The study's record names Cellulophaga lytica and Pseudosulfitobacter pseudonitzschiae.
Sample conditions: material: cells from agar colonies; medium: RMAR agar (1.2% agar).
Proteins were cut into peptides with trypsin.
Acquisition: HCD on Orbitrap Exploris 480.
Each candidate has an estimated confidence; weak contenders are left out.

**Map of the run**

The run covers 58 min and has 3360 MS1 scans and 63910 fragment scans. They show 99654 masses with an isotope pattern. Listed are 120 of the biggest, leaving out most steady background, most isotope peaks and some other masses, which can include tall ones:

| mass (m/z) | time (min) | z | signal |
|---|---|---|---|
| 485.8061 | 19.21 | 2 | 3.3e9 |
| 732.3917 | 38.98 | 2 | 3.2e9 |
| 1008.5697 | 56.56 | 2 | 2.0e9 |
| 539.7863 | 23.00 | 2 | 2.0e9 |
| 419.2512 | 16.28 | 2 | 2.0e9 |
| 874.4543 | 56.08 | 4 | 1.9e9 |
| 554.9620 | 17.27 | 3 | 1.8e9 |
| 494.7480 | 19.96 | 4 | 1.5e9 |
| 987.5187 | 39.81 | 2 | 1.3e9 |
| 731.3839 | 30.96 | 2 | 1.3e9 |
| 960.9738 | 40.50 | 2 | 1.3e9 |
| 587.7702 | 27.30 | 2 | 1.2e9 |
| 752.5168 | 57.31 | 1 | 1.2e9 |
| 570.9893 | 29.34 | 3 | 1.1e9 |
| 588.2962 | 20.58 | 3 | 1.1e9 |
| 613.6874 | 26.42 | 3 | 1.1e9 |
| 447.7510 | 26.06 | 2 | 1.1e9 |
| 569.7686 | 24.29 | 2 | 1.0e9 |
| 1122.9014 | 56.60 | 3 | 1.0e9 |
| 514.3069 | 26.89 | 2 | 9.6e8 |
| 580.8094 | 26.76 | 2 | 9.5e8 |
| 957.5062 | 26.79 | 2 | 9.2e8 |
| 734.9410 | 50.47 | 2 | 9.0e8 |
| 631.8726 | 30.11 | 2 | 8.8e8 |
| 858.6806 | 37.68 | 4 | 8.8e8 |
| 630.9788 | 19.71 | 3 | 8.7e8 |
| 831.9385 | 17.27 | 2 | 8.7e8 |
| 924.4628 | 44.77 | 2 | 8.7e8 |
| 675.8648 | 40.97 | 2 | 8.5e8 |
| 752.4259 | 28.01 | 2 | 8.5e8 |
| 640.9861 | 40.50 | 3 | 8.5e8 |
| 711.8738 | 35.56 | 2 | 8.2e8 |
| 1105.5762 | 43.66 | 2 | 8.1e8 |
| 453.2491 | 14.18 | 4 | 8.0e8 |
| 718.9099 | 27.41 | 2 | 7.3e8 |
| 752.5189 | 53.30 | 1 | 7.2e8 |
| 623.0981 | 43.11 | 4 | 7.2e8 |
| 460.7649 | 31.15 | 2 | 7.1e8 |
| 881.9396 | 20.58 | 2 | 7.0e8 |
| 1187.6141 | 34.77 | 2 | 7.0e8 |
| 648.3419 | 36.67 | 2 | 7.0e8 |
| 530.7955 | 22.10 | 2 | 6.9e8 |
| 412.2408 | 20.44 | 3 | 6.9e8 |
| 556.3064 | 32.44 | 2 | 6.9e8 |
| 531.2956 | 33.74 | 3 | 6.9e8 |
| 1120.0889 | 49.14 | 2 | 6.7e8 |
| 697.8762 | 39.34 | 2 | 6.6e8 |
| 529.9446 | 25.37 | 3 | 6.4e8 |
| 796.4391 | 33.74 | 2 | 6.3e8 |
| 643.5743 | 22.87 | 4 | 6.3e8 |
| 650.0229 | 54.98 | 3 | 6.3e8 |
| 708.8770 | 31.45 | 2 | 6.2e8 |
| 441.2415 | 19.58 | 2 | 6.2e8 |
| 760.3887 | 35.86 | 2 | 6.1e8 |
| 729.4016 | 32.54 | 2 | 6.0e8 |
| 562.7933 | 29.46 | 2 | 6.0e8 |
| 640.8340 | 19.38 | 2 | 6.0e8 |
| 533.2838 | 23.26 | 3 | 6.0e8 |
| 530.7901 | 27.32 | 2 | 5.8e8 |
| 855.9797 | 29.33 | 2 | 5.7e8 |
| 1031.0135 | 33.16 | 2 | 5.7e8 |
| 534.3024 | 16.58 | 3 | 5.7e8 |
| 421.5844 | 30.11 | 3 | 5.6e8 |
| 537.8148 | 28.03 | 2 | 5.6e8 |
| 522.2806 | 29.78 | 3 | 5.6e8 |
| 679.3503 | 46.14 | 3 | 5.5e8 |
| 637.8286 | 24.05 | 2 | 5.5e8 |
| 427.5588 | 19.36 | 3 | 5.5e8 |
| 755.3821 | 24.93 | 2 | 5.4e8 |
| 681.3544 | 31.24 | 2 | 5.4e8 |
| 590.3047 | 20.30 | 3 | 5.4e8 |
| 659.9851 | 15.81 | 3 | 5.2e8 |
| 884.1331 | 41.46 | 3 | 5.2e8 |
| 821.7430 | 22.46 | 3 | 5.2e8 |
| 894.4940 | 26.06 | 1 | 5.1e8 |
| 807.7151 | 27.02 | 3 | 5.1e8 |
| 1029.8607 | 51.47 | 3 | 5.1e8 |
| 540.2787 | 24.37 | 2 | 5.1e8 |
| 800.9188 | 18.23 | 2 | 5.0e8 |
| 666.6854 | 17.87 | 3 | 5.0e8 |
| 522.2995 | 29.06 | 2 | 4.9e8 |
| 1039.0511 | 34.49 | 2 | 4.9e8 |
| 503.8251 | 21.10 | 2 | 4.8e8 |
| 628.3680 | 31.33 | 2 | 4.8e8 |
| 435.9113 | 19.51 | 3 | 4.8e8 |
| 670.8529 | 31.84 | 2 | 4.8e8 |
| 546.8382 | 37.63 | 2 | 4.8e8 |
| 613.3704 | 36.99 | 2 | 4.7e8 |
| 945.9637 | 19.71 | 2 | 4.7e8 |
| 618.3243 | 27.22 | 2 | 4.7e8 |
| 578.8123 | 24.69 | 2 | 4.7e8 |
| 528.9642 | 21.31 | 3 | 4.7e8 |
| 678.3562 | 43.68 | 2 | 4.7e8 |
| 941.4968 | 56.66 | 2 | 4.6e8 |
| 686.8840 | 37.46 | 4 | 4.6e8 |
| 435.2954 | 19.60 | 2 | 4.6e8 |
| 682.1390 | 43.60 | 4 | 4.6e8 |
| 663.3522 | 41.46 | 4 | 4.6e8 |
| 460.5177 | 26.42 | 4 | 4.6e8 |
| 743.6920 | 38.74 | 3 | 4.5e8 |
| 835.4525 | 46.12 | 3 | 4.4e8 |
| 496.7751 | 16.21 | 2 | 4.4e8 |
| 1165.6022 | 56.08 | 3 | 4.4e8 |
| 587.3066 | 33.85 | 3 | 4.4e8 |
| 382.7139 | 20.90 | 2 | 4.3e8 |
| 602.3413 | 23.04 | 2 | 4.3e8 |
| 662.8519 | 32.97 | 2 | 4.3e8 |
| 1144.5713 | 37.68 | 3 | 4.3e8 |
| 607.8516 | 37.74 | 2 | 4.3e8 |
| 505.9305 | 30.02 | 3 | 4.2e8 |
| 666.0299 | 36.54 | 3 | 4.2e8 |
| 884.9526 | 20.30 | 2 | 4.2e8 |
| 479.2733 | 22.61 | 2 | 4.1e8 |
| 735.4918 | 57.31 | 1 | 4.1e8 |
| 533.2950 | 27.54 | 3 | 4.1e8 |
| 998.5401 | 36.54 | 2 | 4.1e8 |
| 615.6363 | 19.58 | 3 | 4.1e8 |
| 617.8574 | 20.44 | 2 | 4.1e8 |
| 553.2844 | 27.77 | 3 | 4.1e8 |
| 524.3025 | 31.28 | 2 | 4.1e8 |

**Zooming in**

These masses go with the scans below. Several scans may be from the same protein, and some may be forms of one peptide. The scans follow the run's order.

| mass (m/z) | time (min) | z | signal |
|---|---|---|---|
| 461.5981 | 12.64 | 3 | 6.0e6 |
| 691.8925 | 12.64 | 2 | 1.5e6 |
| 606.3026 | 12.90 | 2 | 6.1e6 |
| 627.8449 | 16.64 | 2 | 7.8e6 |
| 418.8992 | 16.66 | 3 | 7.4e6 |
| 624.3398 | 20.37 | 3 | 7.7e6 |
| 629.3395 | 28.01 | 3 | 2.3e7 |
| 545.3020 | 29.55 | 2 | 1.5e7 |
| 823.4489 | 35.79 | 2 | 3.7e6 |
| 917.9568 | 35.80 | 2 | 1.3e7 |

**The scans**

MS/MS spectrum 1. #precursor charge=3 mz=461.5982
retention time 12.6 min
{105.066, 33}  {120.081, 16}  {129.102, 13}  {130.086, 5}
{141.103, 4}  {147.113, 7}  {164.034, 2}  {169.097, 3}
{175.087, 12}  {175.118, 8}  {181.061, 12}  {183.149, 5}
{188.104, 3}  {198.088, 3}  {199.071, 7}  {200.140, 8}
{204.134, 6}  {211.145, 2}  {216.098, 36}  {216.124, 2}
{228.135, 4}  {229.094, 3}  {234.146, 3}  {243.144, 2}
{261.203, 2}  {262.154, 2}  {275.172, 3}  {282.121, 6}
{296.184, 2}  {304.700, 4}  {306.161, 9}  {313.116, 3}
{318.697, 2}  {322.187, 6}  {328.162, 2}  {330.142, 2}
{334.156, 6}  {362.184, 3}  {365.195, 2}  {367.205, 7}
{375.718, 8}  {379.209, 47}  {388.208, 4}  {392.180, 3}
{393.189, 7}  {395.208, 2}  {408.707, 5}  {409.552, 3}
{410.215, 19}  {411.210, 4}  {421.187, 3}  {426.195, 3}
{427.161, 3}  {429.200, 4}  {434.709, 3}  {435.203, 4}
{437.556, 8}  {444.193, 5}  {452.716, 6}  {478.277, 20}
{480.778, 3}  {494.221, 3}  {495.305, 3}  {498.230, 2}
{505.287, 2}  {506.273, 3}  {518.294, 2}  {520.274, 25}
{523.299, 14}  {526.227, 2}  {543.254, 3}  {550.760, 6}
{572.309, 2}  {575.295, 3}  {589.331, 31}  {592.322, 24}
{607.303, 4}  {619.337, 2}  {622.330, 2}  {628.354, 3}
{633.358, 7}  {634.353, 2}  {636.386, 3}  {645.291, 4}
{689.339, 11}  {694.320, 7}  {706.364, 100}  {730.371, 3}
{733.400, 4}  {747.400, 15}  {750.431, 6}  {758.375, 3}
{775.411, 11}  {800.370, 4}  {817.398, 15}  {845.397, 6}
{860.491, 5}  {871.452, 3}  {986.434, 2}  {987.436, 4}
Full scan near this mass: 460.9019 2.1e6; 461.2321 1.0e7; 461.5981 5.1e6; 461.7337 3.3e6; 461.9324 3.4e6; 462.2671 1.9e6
Match: KSGHIINIGSTAGK - firm, 99%
Annotated peaks: y6 (520.274), y10-H2O++ (478.277), b4 (410.215), y8 (747.400), b5 (523.299), y1-H2O (129.102), b7++ (375.718), y1 (147.113), y7 (633.358), b4-NH3 (393.189), b7-NH3++ (367.205), b7 (750.431), y2 (204.134), internal-SGH (282.121), y1-NH3 (130.086), y9 (860.491), b7-NH3 (733.400), y3 (275.172), a5 (495.305), b5-NH3 (506.273), b6 (636.386), y8-NH3 (730.371), y13-NH3++ (619.337), b5-H2O (505.287), y8-H2O++ (365.195), b5++ (262.154), b6++ (318.697)
Apparently also in the isolation window: SQNNVGFR/2 at m/z 461.23, with y1 (175.118), b2 (216.098), y2 (322.187), b3 (330.142), y3 (379.209), b5 (543.254), y5 (592.322), y6 (706.364)

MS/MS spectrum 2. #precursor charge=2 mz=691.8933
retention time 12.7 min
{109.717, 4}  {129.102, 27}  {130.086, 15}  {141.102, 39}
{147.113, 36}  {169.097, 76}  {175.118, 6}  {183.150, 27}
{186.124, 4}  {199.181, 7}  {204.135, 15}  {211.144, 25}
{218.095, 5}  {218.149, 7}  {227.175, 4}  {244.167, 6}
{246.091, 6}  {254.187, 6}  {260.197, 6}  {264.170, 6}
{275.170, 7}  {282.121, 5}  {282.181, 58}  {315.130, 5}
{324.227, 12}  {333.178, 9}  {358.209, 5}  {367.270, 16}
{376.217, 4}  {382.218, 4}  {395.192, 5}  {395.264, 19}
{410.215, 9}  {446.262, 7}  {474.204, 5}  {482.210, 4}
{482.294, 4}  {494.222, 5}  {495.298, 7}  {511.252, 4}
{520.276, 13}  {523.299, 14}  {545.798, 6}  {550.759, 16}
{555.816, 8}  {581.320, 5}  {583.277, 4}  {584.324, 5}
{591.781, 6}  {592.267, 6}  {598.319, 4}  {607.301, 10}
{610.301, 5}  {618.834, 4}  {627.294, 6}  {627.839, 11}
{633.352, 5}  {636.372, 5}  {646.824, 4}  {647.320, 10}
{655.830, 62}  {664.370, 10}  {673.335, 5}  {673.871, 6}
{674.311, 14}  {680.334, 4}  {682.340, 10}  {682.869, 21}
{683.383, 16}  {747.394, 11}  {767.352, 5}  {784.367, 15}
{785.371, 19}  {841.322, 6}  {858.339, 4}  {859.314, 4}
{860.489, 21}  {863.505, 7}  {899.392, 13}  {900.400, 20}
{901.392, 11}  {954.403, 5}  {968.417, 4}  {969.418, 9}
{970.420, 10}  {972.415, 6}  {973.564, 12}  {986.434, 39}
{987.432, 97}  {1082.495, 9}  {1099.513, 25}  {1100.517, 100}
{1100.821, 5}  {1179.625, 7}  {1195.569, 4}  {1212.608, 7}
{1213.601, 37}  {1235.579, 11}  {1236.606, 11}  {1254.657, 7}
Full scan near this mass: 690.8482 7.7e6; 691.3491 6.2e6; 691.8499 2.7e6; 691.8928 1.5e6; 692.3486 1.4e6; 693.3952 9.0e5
Same neutral mass as scan 1, in a different charge state and at about the same time. Shared peaks include scan 1's b6, y1, y2, y3, y6, y7, y8 and y9.
Match: KSGHIINIGSTAGK - firm, 99%
Annotated peaks: y1 (147.113), y1-H2O (129.102), y9 (860.489), parent-NH3++ (683.383), y2 (204.135), y1-NH3 (130.086), b5 (523.299), y6 (520.276), y10 (973.564), y13++ (627.839), y8 (747.394), b4 (410.215), y11++ (555.816), b12 (1179.625), a5 (495.298), y3 (275.170), b8 (863.505), y13 (1254.657), b11-H2O++ (545.798), b12-H2O++ (581.320), y4-H2O (358.209), y7 (633.352), b6 (636.372), y12++ (584.324), b13++ (618.834), y4 (376.217), y2-H2O (186.124), a4 (382.218)

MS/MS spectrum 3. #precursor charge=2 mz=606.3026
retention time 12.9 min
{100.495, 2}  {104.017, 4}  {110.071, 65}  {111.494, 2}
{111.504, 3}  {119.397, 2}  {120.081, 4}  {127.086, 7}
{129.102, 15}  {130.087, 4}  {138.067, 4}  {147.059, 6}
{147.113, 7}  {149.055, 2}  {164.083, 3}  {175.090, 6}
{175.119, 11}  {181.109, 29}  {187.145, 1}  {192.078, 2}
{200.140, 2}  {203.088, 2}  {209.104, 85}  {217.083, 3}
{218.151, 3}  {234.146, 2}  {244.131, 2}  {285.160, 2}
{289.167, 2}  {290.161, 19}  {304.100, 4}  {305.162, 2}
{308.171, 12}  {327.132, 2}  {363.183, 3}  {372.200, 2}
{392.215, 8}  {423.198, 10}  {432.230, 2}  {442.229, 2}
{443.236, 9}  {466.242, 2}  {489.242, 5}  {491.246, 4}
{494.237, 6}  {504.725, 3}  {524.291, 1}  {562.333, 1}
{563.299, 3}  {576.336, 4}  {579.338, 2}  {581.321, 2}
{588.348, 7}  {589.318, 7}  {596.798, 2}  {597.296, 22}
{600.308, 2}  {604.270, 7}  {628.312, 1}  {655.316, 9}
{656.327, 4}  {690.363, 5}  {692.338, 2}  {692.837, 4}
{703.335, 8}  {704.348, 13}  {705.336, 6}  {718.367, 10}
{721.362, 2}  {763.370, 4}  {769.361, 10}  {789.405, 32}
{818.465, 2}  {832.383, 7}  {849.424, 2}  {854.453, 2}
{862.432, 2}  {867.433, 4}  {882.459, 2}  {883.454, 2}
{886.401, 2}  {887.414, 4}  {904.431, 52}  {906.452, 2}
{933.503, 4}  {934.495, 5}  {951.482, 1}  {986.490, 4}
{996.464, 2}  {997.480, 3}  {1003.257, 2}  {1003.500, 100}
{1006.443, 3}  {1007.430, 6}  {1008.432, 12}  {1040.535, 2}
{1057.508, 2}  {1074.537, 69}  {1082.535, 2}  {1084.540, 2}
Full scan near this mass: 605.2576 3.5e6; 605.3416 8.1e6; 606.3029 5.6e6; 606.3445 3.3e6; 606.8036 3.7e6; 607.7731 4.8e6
Match: HAVDAINQGMR - firm, 99%
Annotated peaks: y9 (1003.500), b2 (209.104), y10 (1074.537), imm(H) (110.071), y8 (904.431), y7 (789.405), a2 (181.109), parent-H2O++ (597.296), b3-H2O (290.161), b3 (308.171), y1 (175.119), y6 (718.367), b4 (423.198), b5 (494.237), y4 (491.246), y8-NH3 (887.414), y3 (363.183), a5 (466.242), y10-NH3 (1057.508), b9 (906.452), b8 (849.424), b7 (721.362)
Apparently also in the isolation window: RNTAPDNIDKEEITAK/3 at m/z 605.65, with y1 (147.113), y2 (218.151), b3 (372.200), b4 (443.236), b6 (655.316), y6 (690.363), b7 (769.361), y7 (818.465)

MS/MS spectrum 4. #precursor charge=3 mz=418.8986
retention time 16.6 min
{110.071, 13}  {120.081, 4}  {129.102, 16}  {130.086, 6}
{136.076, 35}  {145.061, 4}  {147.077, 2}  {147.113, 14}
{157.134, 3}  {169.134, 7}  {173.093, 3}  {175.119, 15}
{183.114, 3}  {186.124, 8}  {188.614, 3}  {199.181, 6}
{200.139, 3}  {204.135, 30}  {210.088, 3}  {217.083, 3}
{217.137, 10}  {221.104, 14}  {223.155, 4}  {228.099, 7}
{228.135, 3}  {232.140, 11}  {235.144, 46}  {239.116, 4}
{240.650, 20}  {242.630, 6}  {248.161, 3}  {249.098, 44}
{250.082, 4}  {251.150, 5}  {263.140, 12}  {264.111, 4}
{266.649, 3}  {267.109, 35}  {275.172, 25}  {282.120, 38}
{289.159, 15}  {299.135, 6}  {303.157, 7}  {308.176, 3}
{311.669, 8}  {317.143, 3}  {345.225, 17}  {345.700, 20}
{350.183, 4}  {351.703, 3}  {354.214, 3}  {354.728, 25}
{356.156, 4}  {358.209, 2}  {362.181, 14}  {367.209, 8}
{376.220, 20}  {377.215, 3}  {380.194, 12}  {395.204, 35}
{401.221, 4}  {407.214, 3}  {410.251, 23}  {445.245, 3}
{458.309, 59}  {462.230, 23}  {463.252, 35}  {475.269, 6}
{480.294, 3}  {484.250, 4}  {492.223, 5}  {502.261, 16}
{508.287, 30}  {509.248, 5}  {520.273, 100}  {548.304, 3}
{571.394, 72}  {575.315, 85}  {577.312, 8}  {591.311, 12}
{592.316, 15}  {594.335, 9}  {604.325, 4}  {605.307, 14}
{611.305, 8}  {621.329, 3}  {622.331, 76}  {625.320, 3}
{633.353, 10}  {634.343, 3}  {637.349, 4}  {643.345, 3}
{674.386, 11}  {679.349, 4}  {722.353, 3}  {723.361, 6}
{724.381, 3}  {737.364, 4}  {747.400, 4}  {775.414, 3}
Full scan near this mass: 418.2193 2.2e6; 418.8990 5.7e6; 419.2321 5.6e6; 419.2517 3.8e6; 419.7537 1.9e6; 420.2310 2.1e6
Against scan 2, the neutral mass is about 128.10 Da lighter. Recurring here: scan 2's y1, y2, y3, y4, y6, y7 and y8. Shifted by that mass: that scan's b4 to 282.120 (b3 here), b5 to 395.204 (b4 here).
Match: SGHIINIGSTAGK - firm, 99%
Annotated peaks: y6 (520.273), b6 (622.331), b3 (282.120), y5 (463.252), b4 (395.204), b5 (508.287), y2 (204.135), y3 (275.172), y4 (376.220), y6-H2O (502.261), y1-H2O (129.102), y1 (147.113), b6-NH3 (605.307), imm(H) (110.071), y7 (633.353), a6 (594.335), y2-H2O (186.124), a4 (367.209), b6++ (311.669), b6-NH3++ (303.157), y1-NH3 (130.086), internal-HI (251.150), b6-H2O (604.325), internal-HI-CO (223.155), b3-H2O (264.111), y8 (747.400), b2 (145.061), internal-TA (173.093), b8-NH3 (775.414), internal-IN (228.135), y7-H2O++ (308.176), internal-IN-CO (200.139), internal-GSTA (317.143), y4++ (188.614), y5-H2O (445.245), a5 (480.294), y4-H2O (358.209)
Apparently also in the isolation window: EHILLGR/2 at m/z 419.25, with y1 (175.119), y2 (232.140), b2 (267.109), y3 (345.225), b3 (380.194), y4 (458.309), y5 (571.394)

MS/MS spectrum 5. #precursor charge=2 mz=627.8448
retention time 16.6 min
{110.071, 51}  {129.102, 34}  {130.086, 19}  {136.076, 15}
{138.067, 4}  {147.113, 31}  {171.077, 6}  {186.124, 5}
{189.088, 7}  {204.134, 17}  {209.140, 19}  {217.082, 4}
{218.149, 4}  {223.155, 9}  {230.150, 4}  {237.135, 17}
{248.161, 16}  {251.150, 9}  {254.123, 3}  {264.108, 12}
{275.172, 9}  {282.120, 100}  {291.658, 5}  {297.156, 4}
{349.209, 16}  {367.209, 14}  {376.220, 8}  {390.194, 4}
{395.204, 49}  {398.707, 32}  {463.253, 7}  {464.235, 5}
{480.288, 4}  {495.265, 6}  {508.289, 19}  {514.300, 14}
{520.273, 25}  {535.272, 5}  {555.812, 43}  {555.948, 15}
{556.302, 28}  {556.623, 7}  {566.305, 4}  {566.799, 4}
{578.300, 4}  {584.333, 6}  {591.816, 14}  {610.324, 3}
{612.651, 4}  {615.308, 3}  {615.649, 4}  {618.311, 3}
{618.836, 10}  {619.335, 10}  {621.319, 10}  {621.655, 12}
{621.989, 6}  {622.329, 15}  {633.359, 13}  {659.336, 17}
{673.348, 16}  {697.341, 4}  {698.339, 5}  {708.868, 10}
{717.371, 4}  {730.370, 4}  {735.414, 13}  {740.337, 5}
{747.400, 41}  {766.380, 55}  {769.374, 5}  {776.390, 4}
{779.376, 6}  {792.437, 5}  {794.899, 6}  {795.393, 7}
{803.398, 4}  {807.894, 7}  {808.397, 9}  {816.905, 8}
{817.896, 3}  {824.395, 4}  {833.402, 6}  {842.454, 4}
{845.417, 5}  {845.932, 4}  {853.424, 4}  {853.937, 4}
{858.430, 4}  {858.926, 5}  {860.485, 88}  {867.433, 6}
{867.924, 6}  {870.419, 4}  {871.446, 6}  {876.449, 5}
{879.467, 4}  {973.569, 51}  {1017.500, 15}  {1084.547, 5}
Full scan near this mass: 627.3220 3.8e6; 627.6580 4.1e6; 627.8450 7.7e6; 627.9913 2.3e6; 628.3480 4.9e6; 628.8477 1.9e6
The same neutral mass as scan 4, at another charge and at about the same time. Recurring here: that scan's y1, y2, y3, y4, y5, y6, y7 and y8.
Match: SGHIINIGSTAGK - firm, 99%
Annotated peaks: b3 (282.120), y9 (860.485), imm(H) (110.071), y10 (973.569), b4 (395.204), y11++ (555.812), y8 (747.400), y1-H2O (129.102), y1 (147.113), y6 (520.273), b5 (508.289), y1-NH3 (130.086), y2 (204.134), b6 (622.329), a4 (367.209), y7 (633.359), b7 (735.414), b3-H2O (264.108), parent-NH3++ (619.335), parent-H2O++ (618.836), internal-HI-CO (223.155), internal-HI (251.150), y3 (275.172), y4 (376.220), internal-ST (189.088), y5 (463.253), y12++ (584.333), internal-ST-H2O (171.077), y2-H2O (186.124), b8 (792.437), b9 (879.467), y8-NH3 (730.370), a3 (254.123)

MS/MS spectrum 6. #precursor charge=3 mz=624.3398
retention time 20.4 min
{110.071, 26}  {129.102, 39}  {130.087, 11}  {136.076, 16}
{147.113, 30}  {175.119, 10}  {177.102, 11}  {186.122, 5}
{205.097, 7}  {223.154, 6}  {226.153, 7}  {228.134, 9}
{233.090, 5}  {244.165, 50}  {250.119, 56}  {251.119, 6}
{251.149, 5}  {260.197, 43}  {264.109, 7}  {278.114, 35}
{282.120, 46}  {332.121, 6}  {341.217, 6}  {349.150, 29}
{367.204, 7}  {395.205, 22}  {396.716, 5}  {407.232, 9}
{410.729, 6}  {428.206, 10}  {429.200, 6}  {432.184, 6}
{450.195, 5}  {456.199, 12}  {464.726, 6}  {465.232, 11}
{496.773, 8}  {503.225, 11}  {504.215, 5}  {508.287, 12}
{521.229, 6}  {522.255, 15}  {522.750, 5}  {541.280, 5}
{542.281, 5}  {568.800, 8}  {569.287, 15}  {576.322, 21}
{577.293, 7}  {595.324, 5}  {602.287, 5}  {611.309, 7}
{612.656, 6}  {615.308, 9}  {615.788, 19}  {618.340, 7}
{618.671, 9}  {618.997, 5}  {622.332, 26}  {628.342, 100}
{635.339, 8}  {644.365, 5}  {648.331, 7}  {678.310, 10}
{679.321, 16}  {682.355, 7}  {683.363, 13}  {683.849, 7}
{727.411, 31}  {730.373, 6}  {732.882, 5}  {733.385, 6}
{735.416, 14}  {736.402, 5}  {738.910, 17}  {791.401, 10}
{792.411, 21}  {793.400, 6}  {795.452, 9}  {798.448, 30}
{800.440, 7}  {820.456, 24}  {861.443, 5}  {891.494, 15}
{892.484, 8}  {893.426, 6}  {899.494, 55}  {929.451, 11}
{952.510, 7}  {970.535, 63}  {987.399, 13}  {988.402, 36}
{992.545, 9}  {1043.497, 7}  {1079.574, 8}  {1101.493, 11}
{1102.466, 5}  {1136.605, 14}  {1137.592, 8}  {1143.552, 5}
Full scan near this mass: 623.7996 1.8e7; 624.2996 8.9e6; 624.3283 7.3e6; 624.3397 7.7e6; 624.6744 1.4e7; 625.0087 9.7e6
Compared with scan 5, the neutral mass is about 616.32 Da heavier. Shared peaks include scan 5's b3, b4, b5, b6, b7 and y1. Shifted by that mass: scan 5's y2 to 820.456 (y7 here), y3 to 891.494 (y8 here), y4 to 992.545 (y9 here), y5 to 1079.574 (y10 here), y6 to 1136.605 (y11 here).
Match: SGHIINIGSTAGKEVYPK - firm, 99%
Annotated peaks: y2 (244.165), b3 (282.120), y1-H2O (129.102), y1 (147.113), b6 (622.332), imm(H) (110.071), y7 (820.456), b4 (395.205), y16+++ (576.322), y14++ (738.910), imm(Y) (136.076), y8 (891.494), y11 (1136.605), b7 (735.416), b14++ (683.363), b5 (508.287), y1-NH3 (130.087), y15++ (795.452), parent-NH3+++ (618.671), y3 (407.232), y9 (992.545), y17++ (892.484), y5 (635.339), y9++ (496.773), y11++ (568.800), y10 (1079.574), b3-H2O (264.109), parent-H2O+++ (618.340), y13++ (682.355), y7++ (410.729), internal-IIN (341.217), b8++ (396.716)
Apparently also in the isolation window: NYATAVPIQDR/2 at m/z 624.33, with y1 (175.119), b2 (278.114), b3 (349.150), b4 (450.195), y5 (628.342), y6 (727.411), y7 (798.448), y8 (899.494), y9 (970.535)

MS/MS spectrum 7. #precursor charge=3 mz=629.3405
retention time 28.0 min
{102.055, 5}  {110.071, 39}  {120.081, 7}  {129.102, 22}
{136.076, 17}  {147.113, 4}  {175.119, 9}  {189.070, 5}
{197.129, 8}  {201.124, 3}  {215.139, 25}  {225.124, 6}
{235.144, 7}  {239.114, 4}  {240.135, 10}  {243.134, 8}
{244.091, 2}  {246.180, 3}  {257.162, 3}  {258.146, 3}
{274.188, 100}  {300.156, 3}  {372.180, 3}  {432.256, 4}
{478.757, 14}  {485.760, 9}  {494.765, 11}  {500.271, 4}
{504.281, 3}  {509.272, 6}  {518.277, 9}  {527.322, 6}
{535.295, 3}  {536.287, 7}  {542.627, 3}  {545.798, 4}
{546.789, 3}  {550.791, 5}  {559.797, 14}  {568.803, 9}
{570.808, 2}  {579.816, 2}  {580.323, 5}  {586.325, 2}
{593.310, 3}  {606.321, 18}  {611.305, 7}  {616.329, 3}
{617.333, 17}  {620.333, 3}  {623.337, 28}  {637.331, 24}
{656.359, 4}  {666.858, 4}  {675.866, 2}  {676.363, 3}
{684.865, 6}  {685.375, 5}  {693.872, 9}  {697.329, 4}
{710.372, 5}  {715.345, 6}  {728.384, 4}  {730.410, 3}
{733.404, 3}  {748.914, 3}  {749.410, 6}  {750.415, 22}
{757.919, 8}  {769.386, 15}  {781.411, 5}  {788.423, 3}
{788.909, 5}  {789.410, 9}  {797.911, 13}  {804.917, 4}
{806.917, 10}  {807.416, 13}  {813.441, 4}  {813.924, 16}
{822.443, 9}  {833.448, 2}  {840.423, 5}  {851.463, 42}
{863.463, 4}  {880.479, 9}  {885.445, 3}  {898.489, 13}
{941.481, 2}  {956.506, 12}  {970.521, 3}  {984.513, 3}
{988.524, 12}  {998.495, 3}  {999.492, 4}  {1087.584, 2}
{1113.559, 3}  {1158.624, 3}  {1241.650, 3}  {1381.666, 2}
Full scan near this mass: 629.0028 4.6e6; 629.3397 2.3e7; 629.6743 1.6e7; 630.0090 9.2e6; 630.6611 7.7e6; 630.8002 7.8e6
Match: ELEKEVAVHTLTFDVR - firm, 99%
Annotated peaks: y2 (274.188), y7 (851.463), imm(H) (110.071), parent-H2O+++ (623.337), a2 (215.139), y5 (637.331), y6 (750.415), y14-NH3++ (813.924), b10-H2O++ (559.797), b8 (898.489), b14++ isotope (807.416), b14-H2O++ (797.911), y8 (988.524), y8++ (494.765), internal-EK-H2O (240.135), b14++ (806.917), y14++ (822.443), b10++ (568.803), b9++ (518.277), b8-H2O (880.479), y1 (175.119), y8-H2O++ (485.760), y12++ (693.872), y13++ (757.919), b2 (243.134), imm(F) (120.081), b5-H2O (611.305), y4 (536.287), b13++ (749.410), y12-H2O++ (684.865), b2-H2O (225.124), b9-H2O++ (509.272), a1 (102.055), b7-H2O (781.411), b6-H2O (710.372), b6 (728.384), y14-H2O++ (813.441), b12-H2O++ (666.858), b4 (500.271), internal-HT (239.114), y9-H2O++ (535.295), b12++ isotope (676.363), y10 (1158.624), y8-H2O (970.521), b3 (372.180), internal-EK (258.146), y13-H2O++ (748.914), y2-NH3 (257.162), internal-EVA (300.156), y10++ (579.816), y9 (1087.584), y15+++ (586.325), y7-H2O (833.448), y10-H2O++ (570.808), b12++ (675.866)

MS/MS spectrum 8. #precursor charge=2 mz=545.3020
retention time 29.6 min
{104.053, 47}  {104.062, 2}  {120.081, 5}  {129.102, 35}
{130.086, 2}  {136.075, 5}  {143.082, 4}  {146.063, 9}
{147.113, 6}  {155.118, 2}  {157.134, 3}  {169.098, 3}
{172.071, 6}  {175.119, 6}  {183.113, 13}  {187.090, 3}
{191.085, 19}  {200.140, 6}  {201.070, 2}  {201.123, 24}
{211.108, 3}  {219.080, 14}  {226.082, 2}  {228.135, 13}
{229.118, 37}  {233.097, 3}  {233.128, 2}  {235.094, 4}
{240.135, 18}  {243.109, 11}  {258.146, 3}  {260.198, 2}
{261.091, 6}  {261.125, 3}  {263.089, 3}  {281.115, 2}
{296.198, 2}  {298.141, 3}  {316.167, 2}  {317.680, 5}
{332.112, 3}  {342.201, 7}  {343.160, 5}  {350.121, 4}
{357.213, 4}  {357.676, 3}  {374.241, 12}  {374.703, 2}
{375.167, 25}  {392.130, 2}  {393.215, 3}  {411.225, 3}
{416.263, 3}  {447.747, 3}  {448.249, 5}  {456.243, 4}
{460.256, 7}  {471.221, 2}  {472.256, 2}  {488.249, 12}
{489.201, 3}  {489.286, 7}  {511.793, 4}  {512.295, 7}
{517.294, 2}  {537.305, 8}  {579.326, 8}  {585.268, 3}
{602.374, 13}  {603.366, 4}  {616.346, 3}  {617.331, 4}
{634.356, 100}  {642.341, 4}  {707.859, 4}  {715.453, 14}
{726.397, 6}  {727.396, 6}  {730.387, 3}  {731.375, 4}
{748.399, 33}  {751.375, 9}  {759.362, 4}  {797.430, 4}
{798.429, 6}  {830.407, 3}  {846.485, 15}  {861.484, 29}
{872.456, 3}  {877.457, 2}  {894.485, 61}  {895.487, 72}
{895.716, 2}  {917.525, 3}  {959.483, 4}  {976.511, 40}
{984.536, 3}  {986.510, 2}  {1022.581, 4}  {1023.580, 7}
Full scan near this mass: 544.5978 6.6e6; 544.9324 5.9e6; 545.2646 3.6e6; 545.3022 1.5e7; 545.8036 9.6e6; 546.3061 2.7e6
Match: IDLNPYNIK - firm, 99%
Annotated peaks: y5 (634.356), y8 (976.511), b2 (229.118), y1-H2O (129.102), y6 (748.399), y7 (861.484), internal-NPY (375.167), a2 (201.123), y3 (374.241), internal-LNPY (488.249), y4 (537.305), b3 (342.201), y1 (147.113), internal-DLN (343.160), imm(Y) (136.075), y5++ (317.680), y5-NH3 (617.331), y8-NH3 (959.483), y6-NH3 (731.375), b4 (456.243), y3-NH3 (357.213), b7 (830.407), b2-H2O (211.108), y2 (260.198), y6++ (374.703), y1-NH3 (130.086)

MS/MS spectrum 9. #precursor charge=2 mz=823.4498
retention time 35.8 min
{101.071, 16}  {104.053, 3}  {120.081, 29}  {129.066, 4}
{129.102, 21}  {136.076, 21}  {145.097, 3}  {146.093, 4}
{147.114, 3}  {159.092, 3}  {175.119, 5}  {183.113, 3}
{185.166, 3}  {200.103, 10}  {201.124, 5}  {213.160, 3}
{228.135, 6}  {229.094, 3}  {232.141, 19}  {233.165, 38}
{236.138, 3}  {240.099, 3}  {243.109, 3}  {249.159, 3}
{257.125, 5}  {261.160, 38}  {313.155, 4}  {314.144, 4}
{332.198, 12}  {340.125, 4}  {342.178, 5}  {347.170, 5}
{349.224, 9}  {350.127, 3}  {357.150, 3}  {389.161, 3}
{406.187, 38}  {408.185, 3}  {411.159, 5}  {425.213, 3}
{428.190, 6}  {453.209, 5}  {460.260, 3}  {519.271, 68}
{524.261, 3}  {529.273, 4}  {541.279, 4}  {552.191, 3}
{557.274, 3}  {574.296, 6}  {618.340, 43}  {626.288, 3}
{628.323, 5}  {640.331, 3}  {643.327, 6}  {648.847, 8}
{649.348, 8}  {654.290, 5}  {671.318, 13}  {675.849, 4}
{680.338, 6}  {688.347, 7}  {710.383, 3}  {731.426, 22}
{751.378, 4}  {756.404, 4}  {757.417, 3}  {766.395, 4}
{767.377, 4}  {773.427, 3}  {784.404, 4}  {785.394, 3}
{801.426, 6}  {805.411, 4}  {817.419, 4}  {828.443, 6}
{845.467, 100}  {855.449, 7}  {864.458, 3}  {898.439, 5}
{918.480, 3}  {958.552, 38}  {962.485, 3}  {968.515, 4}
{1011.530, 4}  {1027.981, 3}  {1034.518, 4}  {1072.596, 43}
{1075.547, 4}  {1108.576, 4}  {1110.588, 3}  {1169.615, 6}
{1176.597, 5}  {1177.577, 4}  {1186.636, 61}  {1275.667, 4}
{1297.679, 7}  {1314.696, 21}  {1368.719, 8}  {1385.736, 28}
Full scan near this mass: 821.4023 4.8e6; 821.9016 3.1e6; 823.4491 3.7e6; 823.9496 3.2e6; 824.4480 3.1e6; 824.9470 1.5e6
Match: LFAQNNINLVLC[+71.0371]GR - good, 90%
Annotated peaks: y7 (845.467), y4 (519.271), y10 (1186.636), y5 (618.340), y9 (1072.596), b2 (261.160), a2 (233.165), y3 (406.187), y8 (958.552), imm(F) (120.081), y12 (1385.736), y6 (731.426), y11 (1314.696), y2 (232.141), imm(Q) (101.071), b6-NH3 (671.318), b3 (332.198), internal-AQ (200.103), y12-NH3 (1368.719), y11-NH3 (1297.679), b6 (688.347), y7-NH3 (828.443), internal-NI (228.135), y10-NH3 (1169.615), b5 (574.296), internal-AQNN (428.190), b7 (801.426), y1 (175.119), internal-NNI (342.178), b8-NH3 (898.439), internal-FAQ (347.170), b9-NH3 (1011.530), internal-AQN (314.144), b7-NH3 (784.404), internal-QN (243.109), b4 (460.260), y3-NH3 (389.161), b5-NH3 (557.274), b10-NH3 (1110.588), internal-QNN (357.150), internal-LV (213.160), internal-LV-CO (185.166), internal-NN (229.094), a7 (773.427)

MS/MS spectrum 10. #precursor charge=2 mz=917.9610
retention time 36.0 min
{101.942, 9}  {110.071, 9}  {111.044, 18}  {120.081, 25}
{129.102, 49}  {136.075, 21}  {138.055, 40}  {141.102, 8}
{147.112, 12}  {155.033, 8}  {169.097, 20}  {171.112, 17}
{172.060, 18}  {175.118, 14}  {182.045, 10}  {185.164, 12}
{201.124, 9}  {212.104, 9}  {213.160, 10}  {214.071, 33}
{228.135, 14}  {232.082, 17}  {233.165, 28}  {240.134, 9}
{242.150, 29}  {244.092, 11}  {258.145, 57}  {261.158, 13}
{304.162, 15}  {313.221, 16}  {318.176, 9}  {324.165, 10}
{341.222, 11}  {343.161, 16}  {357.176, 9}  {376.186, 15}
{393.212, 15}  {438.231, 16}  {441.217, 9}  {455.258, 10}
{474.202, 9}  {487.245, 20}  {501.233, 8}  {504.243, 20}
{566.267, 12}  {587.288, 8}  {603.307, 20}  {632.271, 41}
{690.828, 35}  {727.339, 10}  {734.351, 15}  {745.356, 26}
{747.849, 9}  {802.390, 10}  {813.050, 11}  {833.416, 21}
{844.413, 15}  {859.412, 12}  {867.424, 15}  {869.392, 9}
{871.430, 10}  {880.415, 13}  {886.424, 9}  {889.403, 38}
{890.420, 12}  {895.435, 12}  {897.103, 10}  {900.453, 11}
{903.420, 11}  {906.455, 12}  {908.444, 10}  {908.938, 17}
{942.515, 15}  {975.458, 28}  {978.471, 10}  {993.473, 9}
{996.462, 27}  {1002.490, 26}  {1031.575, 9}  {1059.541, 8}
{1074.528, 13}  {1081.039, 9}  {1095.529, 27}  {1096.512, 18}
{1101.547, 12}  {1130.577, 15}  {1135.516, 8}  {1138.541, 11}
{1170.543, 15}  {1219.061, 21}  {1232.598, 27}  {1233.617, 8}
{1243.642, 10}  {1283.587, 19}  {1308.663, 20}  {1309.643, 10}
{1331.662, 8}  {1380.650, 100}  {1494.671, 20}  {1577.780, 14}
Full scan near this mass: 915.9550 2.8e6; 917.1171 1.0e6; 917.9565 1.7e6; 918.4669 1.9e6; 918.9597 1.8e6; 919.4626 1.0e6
Match: IGAVNPGMVETEFSEVR - firm, 99%
Annotated peaks: y12 (1380.650), y12++ (690.828), b3 (242.150), y9 (1095.529), y8 (996.462), imm(F) (120.081), y13 (1494.671), y11 (1283.587), parent-H2O++ (908.938), b2 (171.112), a4 (313.221), b5-NH3 (438.231), y7 (867.424), y1 (175.118), internal-GAV (228.135), b4 (341.222), b5 (455.258), y8-H2O (978.471), y13++ (747.849)

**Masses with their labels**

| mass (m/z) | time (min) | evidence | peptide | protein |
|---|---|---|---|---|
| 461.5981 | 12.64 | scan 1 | KSGHIINIGSTAGK | Serine 3-dehydrogenase (F0RFL6) |
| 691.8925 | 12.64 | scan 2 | KSGHIINIGSTAGK | Serine 3-dehydrogenase (F0RFL6) |
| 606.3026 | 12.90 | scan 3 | HAVDAINQGMR | Serine 3-dehydrogenase (F0RFL6) |
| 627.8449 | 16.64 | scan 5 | SGHIINIGSTAGK | Serine 3-dehydrogenase (F0RFL6) |
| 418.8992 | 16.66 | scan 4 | SGHIINIGSTAGK | Serine 3-dehydrogenase (F0RFL6) |
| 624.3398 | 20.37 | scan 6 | SGHIINIGSTAGKEVYPK | Serine 3-dehydrogenase (F0RFL6) |
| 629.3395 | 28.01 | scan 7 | ELEKEVAVHTLTFDVR | Serine 3-dehydrogenase (F0RFL6) |
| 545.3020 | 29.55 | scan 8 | IDLNPYNIK | Serine 3-dehydrogenase (F0RFL6) |
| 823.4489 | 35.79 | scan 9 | LFAQNNINLVLC[+71.0371]GR | Serine 3-dehydrogenase (F0RFL6) |
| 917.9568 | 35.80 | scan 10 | IGAVNPGMVETEFSEVR | Serine 3-dehydrogenase (F0RFL6) |

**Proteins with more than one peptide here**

- Scans 1, 2, 3, 4, 5, 6, 7, 8, 9 and 10: 8 peptides of Serine 3-dehydrogenase (Celly_1136, F0RFL6). These scans cover residues 23-36, 47-62, 131-149 and 158-194 of its 252 residues.